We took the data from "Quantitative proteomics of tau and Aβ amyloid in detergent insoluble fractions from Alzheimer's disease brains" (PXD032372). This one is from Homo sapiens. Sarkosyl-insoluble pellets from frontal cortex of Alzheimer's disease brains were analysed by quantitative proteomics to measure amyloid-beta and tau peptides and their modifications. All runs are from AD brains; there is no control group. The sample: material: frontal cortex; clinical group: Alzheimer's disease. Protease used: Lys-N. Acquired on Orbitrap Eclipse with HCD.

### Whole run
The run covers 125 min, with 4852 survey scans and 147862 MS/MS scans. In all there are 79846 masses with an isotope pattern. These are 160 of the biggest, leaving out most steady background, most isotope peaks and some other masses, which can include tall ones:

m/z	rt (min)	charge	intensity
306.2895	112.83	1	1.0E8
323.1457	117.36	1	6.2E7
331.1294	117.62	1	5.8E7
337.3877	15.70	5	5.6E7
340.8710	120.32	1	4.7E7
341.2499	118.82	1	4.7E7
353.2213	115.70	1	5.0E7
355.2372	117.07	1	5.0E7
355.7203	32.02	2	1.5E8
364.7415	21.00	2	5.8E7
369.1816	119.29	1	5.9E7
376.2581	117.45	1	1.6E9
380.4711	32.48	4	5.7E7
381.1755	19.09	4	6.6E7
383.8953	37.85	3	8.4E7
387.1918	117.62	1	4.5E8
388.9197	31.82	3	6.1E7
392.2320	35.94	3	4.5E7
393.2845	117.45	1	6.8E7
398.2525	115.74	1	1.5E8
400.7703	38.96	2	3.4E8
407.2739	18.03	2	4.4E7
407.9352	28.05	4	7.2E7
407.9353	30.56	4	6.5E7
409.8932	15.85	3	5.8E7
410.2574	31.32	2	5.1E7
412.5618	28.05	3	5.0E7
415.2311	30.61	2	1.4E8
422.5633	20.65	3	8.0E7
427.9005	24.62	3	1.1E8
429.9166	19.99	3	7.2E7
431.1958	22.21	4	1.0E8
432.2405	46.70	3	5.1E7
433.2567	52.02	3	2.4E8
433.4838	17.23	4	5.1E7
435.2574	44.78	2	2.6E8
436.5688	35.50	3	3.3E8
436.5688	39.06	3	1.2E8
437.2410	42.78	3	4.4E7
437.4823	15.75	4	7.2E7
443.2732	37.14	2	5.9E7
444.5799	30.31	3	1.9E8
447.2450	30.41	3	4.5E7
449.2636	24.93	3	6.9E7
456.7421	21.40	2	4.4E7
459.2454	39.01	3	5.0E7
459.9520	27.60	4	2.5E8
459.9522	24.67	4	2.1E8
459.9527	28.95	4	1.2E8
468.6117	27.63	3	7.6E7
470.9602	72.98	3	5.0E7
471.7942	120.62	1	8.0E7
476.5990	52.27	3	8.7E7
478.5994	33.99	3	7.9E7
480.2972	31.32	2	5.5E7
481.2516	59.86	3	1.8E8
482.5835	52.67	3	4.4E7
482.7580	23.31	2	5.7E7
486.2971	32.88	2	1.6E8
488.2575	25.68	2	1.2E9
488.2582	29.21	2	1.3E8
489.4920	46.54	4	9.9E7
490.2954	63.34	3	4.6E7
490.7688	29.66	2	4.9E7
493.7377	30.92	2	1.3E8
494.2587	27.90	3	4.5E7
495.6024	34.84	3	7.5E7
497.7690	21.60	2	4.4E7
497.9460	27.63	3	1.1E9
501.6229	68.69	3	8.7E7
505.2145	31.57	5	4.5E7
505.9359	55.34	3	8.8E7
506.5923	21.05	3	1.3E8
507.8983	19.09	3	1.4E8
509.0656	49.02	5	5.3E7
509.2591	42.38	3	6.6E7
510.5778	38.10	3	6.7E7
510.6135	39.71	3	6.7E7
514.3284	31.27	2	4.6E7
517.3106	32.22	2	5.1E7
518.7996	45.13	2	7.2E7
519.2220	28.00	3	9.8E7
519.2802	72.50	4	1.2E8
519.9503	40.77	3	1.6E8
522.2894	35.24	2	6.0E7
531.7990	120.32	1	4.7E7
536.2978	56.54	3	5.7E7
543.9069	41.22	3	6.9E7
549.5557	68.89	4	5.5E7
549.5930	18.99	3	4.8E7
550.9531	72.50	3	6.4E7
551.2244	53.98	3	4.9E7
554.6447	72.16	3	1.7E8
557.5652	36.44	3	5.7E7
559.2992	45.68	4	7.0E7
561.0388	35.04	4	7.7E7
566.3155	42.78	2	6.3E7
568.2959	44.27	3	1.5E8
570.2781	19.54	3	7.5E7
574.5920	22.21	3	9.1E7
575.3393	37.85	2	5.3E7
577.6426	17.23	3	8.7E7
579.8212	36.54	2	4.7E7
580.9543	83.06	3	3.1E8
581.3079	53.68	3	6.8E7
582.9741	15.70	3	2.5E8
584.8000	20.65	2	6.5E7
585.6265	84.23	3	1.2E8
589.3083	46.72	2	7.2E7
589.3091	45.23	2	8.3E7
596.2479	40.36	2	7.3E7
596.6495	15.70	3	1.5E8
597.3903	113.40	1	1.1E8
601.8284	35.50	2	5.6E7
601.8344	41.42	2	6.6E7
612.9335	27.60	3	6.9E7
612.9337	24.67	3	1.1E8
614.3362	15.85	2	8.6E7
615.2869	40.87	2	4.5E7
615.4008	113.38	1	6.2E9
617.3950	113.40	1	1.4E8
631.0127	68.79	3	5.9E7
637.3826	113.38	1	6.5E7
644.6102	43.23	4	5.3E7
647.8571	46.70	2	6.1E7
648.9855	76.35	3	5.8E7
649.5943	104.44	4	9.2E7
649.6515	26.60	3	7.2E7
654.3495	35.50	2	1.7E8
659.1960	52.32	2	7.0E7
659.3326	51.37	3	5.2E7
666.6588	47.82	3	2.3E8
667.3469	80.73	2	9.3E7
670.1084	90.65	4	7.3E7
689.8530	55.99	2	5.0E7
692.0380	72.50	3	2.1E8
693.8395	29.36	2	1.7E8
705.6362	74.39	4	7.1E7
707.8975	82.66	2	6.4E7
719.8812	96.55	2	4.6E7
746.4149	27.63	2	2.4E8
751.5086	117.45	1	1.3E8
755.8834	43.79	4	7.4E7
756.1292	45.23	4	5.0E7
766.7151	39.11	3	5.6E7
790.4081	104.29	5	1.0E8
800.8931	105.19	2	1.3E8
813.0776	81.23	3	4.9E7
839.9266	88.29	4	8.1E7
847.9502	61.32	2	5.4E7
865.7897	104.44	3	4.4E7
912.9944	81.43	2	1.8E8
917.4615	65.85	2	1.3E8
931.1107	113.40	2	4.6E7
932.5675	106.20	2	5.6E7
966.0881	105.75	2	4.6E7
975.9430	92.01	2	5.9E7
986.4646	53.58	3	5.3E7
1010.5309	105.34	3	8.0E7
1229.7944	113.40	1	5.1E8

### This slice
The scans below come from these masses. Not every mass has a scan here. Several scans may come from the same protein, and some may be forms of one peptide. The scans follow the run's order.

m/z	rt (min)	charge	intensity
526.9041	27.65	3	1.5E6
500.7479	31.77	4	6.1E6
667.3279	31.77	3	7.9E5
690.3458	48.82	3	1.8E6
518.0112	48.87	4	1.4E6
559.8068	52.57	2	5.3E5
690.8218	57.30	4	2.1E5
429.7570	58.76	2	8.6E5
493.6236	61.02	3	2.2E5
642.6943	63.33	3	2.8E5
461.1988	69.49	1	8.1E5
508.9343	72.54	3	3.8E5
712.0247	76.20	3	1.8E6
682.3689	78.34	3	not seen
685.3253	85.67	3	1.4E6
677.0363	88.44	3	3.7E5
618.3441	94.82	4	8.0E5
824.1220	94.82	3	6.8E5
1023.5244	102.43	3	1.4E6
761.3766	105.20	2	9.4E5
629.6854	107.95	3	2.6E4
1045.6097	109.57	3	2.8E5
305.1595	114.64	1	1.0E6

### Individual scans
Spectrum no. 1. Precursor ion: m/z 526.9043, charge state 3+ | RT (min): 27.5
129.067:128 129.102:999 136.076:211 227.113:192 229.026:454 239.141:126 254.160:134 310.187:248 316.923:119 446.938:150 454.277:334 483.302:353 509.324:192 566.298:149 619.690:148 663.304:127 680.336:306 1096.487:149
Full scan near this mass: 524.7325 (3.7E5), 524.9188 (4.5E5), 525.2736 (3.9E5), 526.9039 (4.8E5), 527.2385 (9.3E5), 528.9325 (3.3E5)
Leading candidate: KKFM(ox)EDGLEGMMF (very weak, 20%) / KKFMEDGLEGMM(ox)F (very weak, 10%) / KKFMEDGLEGM(ox)MF (very weak, 10%) / none of these (weak, 60%)
The doubt is over which residue is modified.
Assigned peaks (first sequence): b2++ = 129.102; b5 = 680.336

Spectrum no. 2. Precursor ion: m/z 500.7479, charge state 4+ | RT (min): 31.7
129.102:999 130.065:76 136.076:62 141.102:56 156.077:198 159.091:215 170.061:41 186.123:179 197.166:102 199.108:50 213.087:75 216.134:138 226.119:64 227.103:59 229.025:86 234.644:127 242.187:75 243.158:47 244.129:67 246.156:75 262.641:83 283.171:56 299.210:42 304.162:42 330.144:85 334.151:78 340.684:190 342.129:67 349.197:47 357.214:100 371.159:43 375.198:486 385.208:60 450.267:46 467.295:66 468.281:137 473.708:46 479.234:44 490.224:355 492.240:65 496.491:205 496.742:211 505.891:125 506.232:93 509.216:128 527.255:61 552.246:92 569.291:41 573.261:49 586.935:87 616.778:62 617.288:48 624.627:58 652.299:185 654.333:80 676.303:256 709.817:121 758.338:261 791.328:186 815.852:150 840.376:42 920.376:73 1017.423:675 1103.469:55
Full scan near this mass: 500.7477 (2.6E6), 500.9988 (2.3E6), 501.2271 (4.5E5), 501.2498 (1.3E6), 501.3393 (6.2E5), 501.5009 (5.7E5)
Leading candidate: KIKDPDASKPEDWDERA (very strong, 99%)
Assigned peaks: imm. W = 159.091; int(PE-CO) = 199.108; int(DP) = 213.087; int(SK) = 216.134; int(PE) = 227.103; b4-NH3++ = 234.644; b2 = 242.187; b4++ = 243.158; int(KD) = 244.129; y2 = 246.156; b5-NH3++ = 283.171; y5-NH3++ = 330.144; b6-NH3++ = 340.684; int(PED) = 342.129; b6++ = 349.197; int(IKD) = 357.214; y3 = 375.198; b4-H2O = 467.295; b4-NH3 = 468.281; y4 = 490.224; prec-NH3++++ = 496.491; prec-NH3++++ M+1 = 496.742; y13+++ = 505.891; y8++ = 509.216; y9++ = 573.261; y15+++ = 586.935; y10++ = 616.778; y16+++ = 624.627; y11++ = 652.299; b12-NH3++ = 654.333; y5 = 676.303; y12++ = 709.817; y13++ = 758.338; y6 = 791.328; y14++ = 815.852; y7 = 920.376; y8 = 1017.423

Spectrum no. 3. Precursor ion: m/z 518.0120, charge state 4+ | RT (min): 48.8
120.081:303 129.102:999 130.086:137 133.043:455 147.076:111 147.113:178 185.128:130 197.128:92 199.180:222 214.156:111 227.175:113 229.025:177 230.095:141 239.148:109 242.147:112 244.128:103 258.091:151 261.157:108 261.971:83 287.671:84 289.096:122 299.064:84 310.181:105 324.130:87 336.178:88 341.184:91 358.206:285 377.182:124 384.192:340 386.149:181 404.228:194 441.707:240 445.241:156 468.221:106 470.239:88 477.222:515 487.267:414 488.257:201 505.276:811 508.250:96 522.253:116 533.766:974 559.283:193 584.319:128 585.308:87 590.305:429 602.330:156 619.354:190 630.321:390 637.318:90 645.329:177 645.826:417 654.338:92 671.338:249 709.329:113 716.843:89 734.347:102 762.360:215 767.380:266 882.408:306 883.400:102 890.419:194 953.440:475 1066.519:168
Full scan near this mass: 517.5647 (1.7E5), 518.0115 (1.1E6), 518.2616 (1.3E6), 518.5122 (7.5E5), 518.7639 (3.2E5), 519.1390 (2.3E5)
Leading candidate: KQFTPC(cam)QLLADHANSPNK (very strong, 99%)
Assigned peaks: b2-H2O++ = 120.081; y1-H2O = 129.102; y1-NH3 = 130.086; imm. C(cam) = 133.043; y1 = 147.113; int(LA) = 185.128; int(LL-CO) = 199.180; int(QL-CO) = 214.156; int(LL) = 227.175; int(PC(cam)-CO) = 230.095; b2-H2O = 239.148; int(QL) = 242.147; y2-NH3 = 244.128; int(PC(cam)) = 258.091; y2 = 261.157; int(C(cam)Q) = 289.096; int(ADH) = 324.130; y3-NH3 = 341.184; y3 = 358.206; int(QFT) = 377.182; y7++ = 384.192; int(PC(cam)Q) = 386.149; b3 = 404.228; y8++ = 441.707; y4 = 445.241; y9-H2O++ = 468.221; y9++ = 477.222; b4-H2O = 487.267; b4-NH3 = 488.257; b4 = 505.276; y14+++ = 522.253; y10++ = 533.766; y5 = 559.283; b5-H2O = 584.319; b5-NH3 = 585.308; y11++ = 590.305; b5 = 602.330; y6 = 630.321; y12-H2O++ = 645.329; y12-NH3++ = 645.826; y12++ = 654.338; y13++ = 734.347; b6 = 762.360; y7 = 767.380; y8 = 882.408; b7 = 890.419; y9 = 953.440; y10 = 1066.519

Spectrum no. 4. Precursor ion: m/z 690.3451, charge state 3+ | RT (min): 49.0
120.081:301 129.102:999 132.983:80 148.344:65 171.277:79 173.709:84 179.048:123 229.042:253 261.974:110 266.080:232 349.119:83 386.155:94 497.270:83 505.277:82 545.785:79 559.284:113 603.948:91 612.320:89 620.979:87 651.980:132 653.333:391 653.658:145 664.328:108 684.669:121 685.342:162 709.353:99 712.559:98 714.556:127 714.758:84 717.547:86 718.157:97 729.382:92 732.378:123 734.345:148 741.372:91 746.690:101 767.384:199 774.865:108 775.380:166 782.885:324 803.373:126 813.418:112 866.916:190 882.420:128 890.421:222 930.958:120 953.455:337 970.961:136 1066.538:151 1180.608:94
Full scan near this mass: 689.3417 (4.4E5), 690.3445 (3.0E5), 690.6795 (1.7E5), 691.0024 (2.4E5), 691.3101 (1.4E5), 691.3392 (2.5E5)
The same neutral mass as scan 3, in a different charge state and at about the same time. Shared peaks include that scan's b4, b7, y5, y7, y8, y9, y10 and y13++.
Leading candidate: KQFTPC(cam)QLLADHANSPNK (very strong, 99%)
Assigned peaks: b2-H2O++ = 120.081; y1-H2O = 129.102; b4 = 505.277; y5 = 559.284; y6-H2O = 612.320; prec-NH3+++ = 684.669; y13++ = 734.345; y7 = 767.384; y14++ = 782.885; y8 = 882.420; b7 = 890.421; y9 = 953.455; y17++ = 970.961; y10 = 1066.538

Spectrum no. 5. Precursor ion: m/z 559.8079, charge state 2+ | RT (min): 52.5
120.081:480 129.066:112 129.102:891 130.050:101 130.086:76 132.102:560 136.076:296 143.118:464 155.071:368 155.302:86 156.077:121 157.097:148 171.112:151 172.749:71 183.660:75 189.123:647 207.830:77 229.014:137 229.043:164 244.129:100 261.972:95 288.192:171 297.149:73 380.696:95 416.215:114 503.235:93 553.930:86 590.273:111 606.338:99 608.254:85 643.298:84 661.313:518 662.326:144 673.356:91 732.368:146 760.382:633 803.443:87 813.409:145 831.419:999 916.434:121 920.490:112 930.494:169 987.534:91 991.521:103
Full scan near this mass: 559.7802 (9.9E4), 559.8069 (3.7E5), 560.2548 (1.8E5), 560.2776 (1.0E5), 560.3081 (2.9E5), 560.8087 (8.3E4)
Leading candidate: KDTSASAVAVGL (very strong, 99%)
Assigned peaks: int(VG-CO) = 129.102; y1 = 132.102; int(VG) = 157.097; y2-H2O = 171.112; y2 = 189.123; b2 = 244.129; y3 = 288.192; b8++ = 380.696; b9++ = 416.215; b6 = 590.273; b7-H2O = 643.298; b7 = 661.313; b8 = 760.382; b9-H2O = 813.409; b9 = 831.419; b10 = 930.494

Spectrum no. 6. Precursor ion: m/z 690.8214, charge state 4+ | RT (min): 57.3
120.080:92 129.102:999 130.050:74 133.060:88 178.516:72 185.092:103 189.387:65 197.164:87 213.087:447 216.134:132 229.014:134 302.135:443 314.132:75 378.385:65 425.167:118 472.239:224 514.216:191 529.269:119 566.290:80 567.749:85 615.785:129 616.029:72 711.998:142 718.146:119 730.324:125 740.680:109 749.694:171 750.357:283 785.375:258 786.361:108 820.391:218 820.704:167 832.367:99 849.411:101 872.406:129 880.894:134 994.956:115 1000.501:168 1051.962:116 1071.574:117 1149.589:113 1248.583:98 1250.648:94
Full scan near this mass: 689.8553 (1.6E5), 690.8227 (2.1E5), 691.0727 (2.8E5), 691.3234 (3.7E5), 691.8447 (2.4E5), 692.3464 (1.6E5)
Leading candidate: KIDDPTDSKPEDWDKPEHIPDPDA (strong, 90%)
Assigned peaks: y3 = 302.135; int(PDPD) = 425.167; b4 = 472.239; y5 = 514.216; b18+++ = 711.998; b19+++ = 749.694; b7 = 785.375; b21+++ = 820.391; y14++ = 832.367; b8 = 872.406; y15++ = 880.894; b9 = 1000.501

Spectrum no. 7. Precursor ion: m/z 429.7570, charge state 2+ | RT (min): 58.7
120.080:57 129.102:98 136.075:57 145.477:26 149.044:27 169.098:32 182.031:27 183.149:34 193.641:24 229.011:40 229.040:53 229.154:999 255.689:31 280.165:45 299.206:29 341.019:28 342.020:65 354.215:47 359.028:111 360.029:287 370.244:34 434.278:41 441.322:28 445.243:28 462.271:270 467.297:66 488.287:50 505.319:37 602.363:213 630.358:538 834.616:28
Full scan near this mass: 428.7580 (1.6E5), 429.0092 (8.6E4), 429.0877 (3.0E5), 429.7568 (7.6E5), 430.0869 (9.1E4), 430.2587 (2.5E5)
Leading candidate: KGLYPAPL (strong, 85%) / none of these (very weak, 15%)
Assigned peaks: imm. Y = 136.075; b2-NH3 = 169.098; y2 = 229.154; b5++ = 280.165; b3 = 299.206; a4 = 434.278; b4-NH3 = 445.243; b4 = 462.271; a6 = 602.363; b6 = 630.358

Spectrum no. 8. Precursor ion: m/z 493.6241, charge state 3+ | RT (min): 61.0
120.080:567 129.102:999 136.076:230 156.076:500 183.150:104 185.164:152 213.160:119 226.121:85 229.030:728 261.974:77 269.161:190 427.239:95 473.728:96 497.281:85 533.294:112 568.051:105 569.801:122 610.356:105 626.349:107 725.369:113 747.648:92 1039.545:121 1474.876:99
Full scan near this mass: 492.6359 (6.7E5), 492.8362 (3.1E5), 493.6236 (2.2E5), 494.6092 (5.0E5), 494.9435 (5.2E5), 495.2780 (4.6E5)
Leading candidate: KVLVADKDLLDLH (very strong, 99%)
Assigned peaks: y1 = 156.076; y2 = 269.161; y7++ = 427.239; y4 = 497.281; y10++ = 569.801; y5 = 610.356; y11++ = 626.349; y6 = 725.369; y9 = 1039.545

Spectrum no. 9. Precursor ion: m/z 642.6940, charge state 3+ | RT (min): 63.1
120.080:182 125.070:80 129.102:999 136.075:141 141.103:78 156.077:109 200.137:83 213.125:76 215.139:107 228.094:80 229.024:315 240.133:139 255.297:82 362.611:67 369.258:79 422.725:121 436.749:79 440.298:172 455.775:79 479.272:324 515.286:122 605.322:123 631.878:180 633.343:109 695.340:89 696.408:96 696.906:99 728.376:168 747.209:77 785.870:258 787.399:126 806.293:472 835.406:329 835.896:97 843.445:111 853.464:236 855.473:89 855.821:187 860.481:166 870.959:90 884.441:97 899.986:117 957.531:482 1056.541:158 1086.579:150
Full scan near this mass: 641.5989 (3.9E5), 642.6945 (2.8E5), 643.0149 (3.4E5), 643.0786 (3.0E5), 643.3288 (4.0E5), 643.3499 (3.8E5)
Leading candidate: KASFLPPVEKPDLSELR (very weak, 15%) / LAEVSTRLSPLTAPC(cam)IVV (very weak, 10%) / none of these (moderate, 75%)
More than one peptide fits the precursor and some of the fragments.
Assigned peaks (first sequence): imm. F = 120.080; b2 = 200.137; y8++ = 479.272; y11-NH3++ = 633.343; y15-NH3++ = 855.473; y8 = 957.531; y9 = 1086.579

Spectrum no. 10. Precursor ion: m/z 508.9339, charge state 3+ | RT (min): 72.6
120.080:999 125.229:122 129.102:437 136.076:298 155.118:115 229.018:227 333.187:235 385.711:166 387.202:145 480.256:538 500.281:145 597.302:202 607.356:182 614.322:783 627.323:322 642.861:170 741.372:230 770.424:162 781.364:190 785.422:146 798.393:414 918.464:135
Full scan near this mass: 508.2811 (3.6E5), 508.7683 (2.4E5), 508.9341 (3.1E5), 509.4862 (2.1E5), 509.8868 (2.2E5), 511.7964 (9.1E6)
Leading candidate: KGSGGLNLGNFFASR (very strong, 99%)
Assigned peaks: imm. F = 120.080; y3 = 333.187; b5 = 387.202; y4 = 480.256; b6 = 500.281; b7-NH3 = 597.302; b7 = 614.322; y5 = 627.323; y6 = 741.372; y7-NH3 = 781.364; y7 = 798.393

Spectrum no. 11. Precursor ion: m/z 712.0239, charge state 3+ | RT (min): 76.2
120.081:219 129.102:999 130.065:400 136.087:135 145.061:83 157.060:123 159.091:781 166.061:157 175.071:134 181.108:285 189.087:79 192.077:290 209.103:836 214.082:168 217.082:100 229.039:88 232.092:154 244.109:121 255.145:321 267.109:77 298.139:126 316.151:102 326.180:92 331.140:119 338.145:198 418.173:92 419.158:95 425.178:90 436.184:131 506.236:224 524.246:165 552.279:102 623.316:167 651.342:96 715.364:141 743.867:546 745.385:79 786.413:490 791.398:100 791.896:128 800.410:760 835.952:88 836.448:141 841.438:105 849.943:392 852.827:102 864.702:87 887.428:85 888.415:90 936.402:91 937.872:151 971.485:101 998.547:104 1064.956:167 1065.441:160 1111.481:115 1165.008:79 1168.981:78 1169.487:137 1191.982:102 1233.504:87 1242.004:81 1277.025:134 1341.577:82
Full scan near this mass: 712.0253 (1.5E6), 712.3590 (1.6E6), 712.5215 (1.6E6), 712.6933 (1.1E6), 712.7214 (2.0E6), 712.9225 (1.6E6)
Leading candidate: KLEEC(cam)VRSIQADGLVWGSS (strong, 90%)
Assigned peaks: imm. W = 159.091; y2-H2O = 175.071; y3-H2O = 232.092; int(WGS) = 331.140; y4-H2O = 418.173; y4 = 436.184; b12++ = 715.364; b13++ = 743.867; b14-H2O++ = 791.398; b14-NH3++ = 791.896; b14++ = 800.410; b15-NH3++ = 841.438; b15++ = 849.943; b17++ = 971.485

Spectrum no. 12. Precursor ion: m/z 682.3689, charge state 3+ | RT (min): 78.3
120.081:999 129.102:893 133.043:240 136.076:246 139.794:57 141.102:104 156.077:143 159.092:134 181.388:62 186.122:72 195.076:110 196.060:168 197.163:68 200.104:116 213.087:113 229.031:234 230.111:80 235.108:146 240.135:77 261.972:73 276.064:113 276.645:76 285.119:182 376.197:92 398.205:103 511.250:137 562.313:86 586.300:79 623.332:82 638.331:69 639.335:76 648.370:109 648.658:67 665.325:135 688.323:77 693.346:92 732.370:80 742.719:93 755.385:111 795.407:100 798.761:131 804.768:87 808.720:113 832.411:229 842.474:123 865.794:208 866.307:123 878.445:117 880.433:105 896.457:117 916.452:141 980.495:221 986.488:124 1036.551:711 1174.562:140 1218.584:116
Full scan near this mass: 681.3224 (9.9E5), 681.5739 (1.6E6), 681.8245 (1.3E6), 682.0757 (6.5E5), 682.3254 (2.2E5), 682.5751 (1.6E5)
Leading candidate: KLTAYAM(ox)TIPFVRQQVY (strong, 90%)
Assigned peaks: imm. F = 120.081; imm. Y = 136.076; b7++ = 398.205; b6 = 648.370; b7 = 795.407; b8-H2O = 878.445; b8 = 896.457; y8 = 1036.551

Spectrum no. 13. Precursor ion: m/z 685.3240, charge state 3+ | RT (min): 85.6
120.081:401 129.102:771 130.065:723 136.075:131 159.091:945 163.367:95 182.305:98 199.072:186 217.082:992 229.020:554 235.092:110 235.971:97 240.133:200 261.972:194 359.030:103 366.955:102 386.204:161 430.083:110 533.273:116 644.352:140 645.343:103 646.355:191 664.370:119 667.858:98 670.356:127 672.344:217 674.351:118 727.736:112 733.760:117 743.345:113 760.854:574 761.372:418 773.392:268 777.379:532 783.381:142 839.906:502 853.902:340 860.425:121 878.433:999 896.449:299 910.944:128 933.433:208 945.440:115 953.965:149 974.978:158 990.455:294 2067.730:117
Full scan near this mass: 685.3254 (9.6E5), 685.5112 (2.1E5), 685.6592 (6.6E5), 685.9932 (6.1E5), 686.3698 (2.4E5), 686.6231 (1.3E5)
Leading candidate: KEQFLDGDGWTSRWIES (very strong, 99%)
Assigned peaks: imm. F = 120.081; imm. W = 159.091; y2-H2O = 217.082; y2 = 235.092; b2-H2O = 240.133; b3 = 386.204; b4 = 533.273; b5 = 646.355; y5-H2O = 672.344; b13++ = 760.854; b6 = 761.372; y6 = 777.379; b14++ = 853.902; y7-H2O = 860.425; y7 = 878.433; b8 = 933.433; b16++ = 974.978; b9 = 990.455

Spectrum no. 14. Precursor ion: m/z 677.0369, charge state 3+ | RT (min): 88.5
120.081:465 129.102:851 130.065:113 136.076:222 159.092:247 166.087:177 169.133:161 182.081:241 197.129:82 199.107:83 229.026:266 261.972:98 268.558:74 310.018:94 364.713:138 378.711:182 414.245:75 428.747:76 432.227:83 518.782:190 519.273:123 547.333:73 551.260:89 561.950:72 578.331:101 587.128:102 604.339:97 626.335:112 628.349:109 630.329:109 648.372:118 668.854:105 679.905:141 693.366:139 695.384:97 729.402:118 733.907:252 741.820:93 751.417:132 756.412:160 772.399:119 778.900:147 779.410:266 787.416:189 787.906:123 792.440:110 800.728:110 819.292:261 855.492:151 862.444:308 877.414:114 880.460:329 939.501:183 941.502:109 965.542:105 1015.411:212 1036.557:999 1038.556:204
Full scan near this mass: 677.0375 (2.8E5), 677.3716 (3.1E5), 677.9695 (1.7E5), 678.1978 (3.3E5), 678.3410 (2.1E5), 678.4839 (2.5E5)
Compared with scan 12, the neutral mass is about 16.00 Da lighter. The peaks in common include scan 12's b6 and y8. Moved by the same mass: scan 12's b7 to 779.410, b8 to 880.460.
Leading candidate: KLTAYAMTIPFVRQQVY (very strong, 99%)
Assigned peaks: imm. F = 120.081; imm. Y = 136.076; y1 = 182.081; y8++ = 518.782; b6 = 648.372; y5 = 693.366; a7 = 751.417; int(PFVRQQ) = 756.412; b7 = 779.410; y6 = 792.440; b8-H2O = 862.444; b8 = 880.460; y7 = 939.501; y8 = 1036.557

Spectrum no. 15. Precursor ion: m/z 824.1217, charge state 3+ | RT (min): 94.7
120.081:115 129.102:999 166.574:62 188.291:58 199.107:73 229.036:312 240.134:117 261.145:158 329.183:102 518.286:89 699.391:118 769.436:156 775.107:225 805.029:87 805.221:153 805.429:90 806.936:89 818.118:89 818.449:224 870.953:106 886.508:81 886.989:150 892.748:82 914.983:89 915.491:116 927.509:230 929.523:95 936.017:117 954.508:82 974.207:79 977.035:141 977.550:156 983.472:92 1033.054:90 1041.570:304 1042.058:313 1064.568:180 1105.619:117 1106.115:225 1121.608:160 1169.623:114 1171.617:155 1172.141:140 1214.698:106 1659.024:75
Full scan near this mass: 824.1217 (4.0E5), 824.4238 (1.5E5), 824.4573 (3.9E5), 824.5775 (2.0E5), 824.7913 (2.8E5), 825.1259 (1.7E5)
Leading candidate: KTLQEVTQLSQEAQRIVEKLE (very strong, 98%)
Assigned peaks: y2 = 261.145; int(VTQ) = 329.183; y4 = 518.286; b6 = 699.391; prec-H2O+++ = 818.118; prec-NH3+++ = 818.449; b15++ = 870.953; b16++ = 927.509; y16++ = 936.017; b17++ = 977.035; b18-NH3++ = 1033.054; b18++ = 1041.570; y18++ = 1064.568; b19++ = 1105.619; b19++ M+1 = 1106.115; y20++ = 1171.617; y10 = 1214.698

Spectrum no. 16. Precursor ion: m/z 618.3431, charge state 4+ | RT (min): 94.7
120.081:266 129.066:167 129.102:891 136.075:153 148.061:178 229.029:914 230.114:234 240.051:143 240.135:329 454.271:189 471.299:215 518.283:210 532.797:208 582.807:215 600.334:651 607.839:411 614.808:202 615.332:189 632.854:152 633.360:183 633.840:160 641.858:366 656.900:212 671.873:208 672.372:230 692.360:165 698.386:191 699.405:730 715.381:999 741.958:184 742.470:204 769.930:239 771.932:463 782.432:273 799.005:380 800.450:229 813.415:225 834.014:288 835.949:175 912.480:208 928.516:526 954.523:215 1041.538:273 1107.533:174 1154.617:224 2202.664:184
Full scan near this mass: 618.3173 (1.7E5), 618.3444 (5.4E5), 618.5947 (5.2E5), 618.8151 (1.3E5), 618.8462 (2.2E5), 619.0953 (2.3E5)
Leading candidate: KTLQEVTQLSQEAQRIVEKLE (very strong, 99%)
Assigned peaks: y1 = 148.061; b4-NH3 = 454.271; b4 = 471.299; y4 = 518.283; b5 = 600.334; y10++ = 607.839; y11++ = 671.873; y11++ M+1 = 672.372; b6 = 699.405; y12++ = 715.381; y13++ = 771.932; b7-H2O = 782.432; b7 = 800.450; y14++ = 835.949; b8 = 928.516

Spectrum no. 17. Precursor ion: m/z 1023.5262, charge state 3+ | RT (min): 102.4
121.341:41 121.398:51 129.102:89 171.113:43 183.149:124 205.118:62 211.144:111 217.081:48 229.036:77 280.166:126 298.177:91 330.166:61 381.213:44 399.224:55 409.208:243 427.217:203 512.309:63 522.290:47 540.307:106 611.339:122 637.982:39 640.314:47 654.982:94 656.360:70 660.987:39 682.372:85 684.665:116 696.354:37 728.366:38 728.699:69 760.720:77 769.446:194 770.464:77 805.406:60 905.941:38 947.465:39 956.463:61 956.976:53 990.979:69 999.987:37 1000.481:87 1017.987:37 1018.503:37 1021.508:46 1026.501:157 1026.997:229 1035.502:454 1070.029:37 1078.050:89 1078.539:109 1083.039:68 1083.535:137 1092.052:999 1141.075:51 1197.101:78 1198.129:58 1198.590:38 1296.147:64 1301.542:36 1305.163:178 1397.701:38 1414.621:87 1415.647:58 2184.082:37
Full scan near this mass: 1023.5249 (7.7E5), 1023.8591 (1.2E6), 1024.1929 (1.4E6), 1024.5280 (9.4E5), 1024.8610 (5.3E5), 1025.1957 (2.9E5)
Leading candidate: KEVEAVIPDHC(cam)IFASNTSALPISEIAAVS (strong, 90%)
Assigned peaks: int(AV) = 171.113; int(IP-CO) = 183.149; y2 = 205.118; int(IP) = 211.144; int(SE) = 217.081; int(PIS-H2O) = 280.166; int(PIS) = 298.177; int(ISE) = 330.166; int(VEAV) = 399.224; int(PISE) = 427.217; int(PISEIA) = 611.339; b6 = 656.360; b12++ = 696.354; b7 = 769.446; b14++ = 805.406; b16++ = 905.941; b17-H2O++ = 947.465; b17++ = 956.463; b18-H2O++ = 990.979; b18++ = 999.987; b18++ M+1 = 1000.481; b19-H2O++ = 1026.501; b19-NH3++ = 1026.997; b19++ = 1035.502; b20-H2O++ = 1083.039; b20-NH3++ = 1083.535; b20++ = 1092.052; b22++ = 1197.101; y23-NH3++ = 1198.590; b24-H2O++ = 1296.147; b24++ = 1305.163; y27-NH3++ = 1397.701

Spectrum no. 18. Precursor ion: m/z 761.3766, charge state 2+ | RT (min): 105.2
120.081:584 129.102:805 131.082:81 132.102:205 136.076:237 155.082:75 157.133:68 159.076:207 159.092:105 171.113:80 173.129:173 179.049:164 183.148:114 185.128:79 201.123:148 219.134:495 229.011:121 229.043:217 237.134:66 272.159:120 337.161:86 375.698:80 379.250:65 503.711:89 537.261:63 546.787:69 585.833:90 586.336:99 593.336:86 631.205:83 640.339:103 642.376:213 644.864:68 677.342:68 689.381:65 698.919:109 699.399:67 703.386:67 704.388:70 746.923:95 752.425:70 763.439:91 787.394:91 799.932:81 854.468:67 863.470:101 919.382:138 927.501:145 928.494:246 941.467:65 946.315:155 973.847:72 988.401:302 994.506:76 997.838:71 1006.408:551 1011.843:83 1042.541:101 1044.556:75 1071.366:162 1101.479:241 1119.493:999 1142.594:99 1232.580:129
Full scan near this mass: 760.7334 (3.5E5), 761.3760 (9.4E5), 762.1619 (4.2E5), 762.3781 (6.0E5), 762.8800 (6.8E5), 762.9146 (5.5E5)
Leading candidate: KDLNSDMDSILASL (strong, 90%)
Assigned peaks: y1 = 132.102; y2-H2O = 201.123; y2 = 219.134; y3-H2O = 272.159; b9++ = 503.711; b8 = 919.382; b9-H2O = 988.401; b9 = 1006.408; b10-H2O = 1101.479; b10 = 1119.493; b11 = 1232.580

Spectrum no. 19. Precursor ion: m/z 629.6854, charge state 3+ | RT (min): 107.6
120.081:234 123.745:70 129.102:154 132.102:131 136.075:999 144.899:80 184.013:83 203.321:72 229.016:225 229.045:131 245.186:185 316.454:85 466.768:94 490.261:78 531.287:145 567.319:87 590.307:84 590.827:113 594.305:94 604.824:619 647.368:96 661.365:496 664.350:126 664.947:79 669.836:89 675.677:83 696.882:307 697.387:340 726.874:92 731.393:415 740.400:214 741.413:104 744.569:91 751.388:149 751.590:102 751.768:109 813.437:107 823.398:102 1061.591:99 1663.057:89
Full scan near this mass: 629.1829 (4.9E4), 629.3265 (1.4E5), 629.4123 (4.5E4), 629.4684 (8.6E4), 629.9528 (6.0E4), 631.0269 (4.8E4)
Leading candidate: KERPPNPIEFLASYLL (very strong, 99%)
Assigned peaks: imm. F = 120.081; y1 = 132.102; imm. Y = 136.075; y2 = 245.186; b8++ = 466.768; b9++ = 531.287; b10++ = 604.824; b11++ = 661.365; b12++ = 696.882; b12++ M+1 = 697.387; b13-H2O++ = 731.393; b13++ = 740.400

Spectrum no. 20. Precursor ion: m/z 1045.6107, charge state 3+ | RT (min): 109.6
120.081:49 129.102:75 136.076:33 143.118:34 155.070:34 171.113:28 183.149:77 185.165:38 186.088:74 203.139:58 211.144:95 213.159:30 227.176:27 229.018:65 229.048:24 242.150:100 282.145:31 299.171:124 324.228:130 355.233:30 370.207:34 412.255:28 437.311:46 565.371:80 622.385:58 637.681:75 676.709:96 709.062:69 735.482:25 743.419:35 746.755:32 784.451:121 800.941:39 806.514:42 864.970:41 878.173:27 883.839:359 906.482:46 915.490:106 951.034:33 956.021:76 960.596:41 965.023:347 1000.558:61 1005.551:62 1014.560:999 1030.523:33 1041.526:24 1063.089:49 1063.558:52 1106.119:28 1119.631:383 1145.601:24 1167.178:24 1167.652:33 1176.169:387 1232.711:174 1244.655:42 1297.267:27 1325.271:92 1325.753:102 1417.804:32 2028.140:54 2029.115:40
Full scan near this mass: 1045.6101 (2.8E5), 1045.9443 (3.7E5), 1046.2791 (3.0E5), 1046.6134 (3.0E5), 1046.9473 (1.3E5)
Leading candidate: KVDLQSLPTRAYLDQTVVPILLQGLAVLA (strong, 90%)
Assigned peaks: imm. Y = 136.076; int(GL-CO) = 143.118; int(GL) = 171.113; int(VL-CO) = 185.165; int(QG) = 186.088; y2 = 203.139; b2-NH3 = 211.144; int(VL) = 213.159; int(IL) = 227.176; int(LQ) = 242.150; int(LQG) = 299.171; int(PIL) = 324.228; y4-H2O = 355.233; int(QGLA) = 370.207; int(LLQG) = 412.255; int(PILL) = 437.311; int(PILLQ) = 565.371; b13++ = 743.419; b7 = 784.451; b14++ = 800.941; b15++ = 864.970; b16-H2O++ = 906.482; b16++ = 915.490; b17-H2O++ = 956.021; b17++ = 965.023; b18-H2O++ = 1005.551; b18++ = 1014.560; b19++ = 1063.089; b20++ = 1119.631; b21-H2O++ = 1167.178; b21-NH3++ = 1167.652; b21++ = 1176.169; b22++ = 1232.711; b24++ = 1325.271; b18 = 2028.140

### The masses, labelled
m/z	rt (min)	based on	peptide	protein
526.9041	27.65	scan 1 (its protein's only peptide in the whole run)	KKFM(ox)EDGLEGMMF (only a guess)	RFC3, if the peptide is right (rests on one peptide)
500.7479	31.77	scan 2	KIKDPDASKPEDWDERA	CALR
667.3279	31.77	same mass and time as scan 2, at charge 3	KIKDPDASKPEDWDERA	CALR
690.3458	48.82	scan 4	KQFTPC(cam)QLLADHANSPNK	HADHA
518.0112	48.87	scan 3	KQFTPC(cam)QLLADHANSPNK	HADHA
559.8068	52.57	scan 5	KDTSASAVAVGL	HADHA
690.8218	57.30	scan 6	KIDDPTDSKPEDWDKPEHIPDPDA	CALR
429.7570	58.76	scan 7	KGLYPAPL	HADHA
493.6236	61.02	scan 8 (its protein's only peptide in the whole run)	KVLVADKDLLDLH	FIBP (rests on one peptide)
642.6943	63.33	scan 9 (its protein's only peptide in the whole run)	KASFLPPVEKPDLSELR (only a guess)	LRRC27, if the peptide is right (rests on one peptide)
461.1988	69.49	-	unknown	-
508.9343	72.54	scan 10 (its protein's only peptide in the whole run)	KGSGGLNLGNFFASR	PAM (rests on one peptide)
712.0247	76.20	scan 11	KLEEC(cam)VRSIQADGLVWGSS	EEF1B2
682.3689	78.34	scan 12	KLTAYAM(ox)TIPFVRQQVY	HADHA
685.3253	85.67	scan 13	KEQFLDGDGWTSRWIES	CALR
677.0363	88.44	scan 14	KLTAYAMTIPFVRQQVY	HADHA
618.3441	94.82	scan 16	KTLQEVTQLSQEAQRIVEKLE	HADHA
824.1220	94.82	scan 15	KTLQEVTQLSQEAQRIVEKLE	HADHA
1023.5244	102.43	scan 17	KEVEAVIPDHC(cam)IFASNTSALPISEIAAVS	HADHA
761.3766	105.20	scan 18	KDLNSDMDSILASL	HADHA
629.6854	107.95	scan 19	KERPPNPIEFLASYLL	DPY30
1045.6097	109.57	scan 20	KVDLQSLPTRAYLDQTVVPILLQGLAVLA	DPY30
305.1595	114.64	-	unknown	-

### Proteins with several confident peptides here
- Scans 2, 6 and 13: 3 peptides of Calreticulin (CALR, P27797). These scans cover residues 24-40 and 207-247 of its 417 residues.
- Scans 3, 4, 5, 7, 12, 14, 15, 16, 17 and 18: 7 peptides of Trifunctional enzyme subunit alpha, mitochondrial (HADHA, P40939). These scans cover residues 111-131, 267-283, 295-302, 460-488, 519-530, 646-659 and 742-759 of its 763 residues.
- Scans 19 and 20: 2 peptides of Protein dpy-30 homolog (DPY30, Q9C005). These scans cover residues 45-89 of its 99 residues.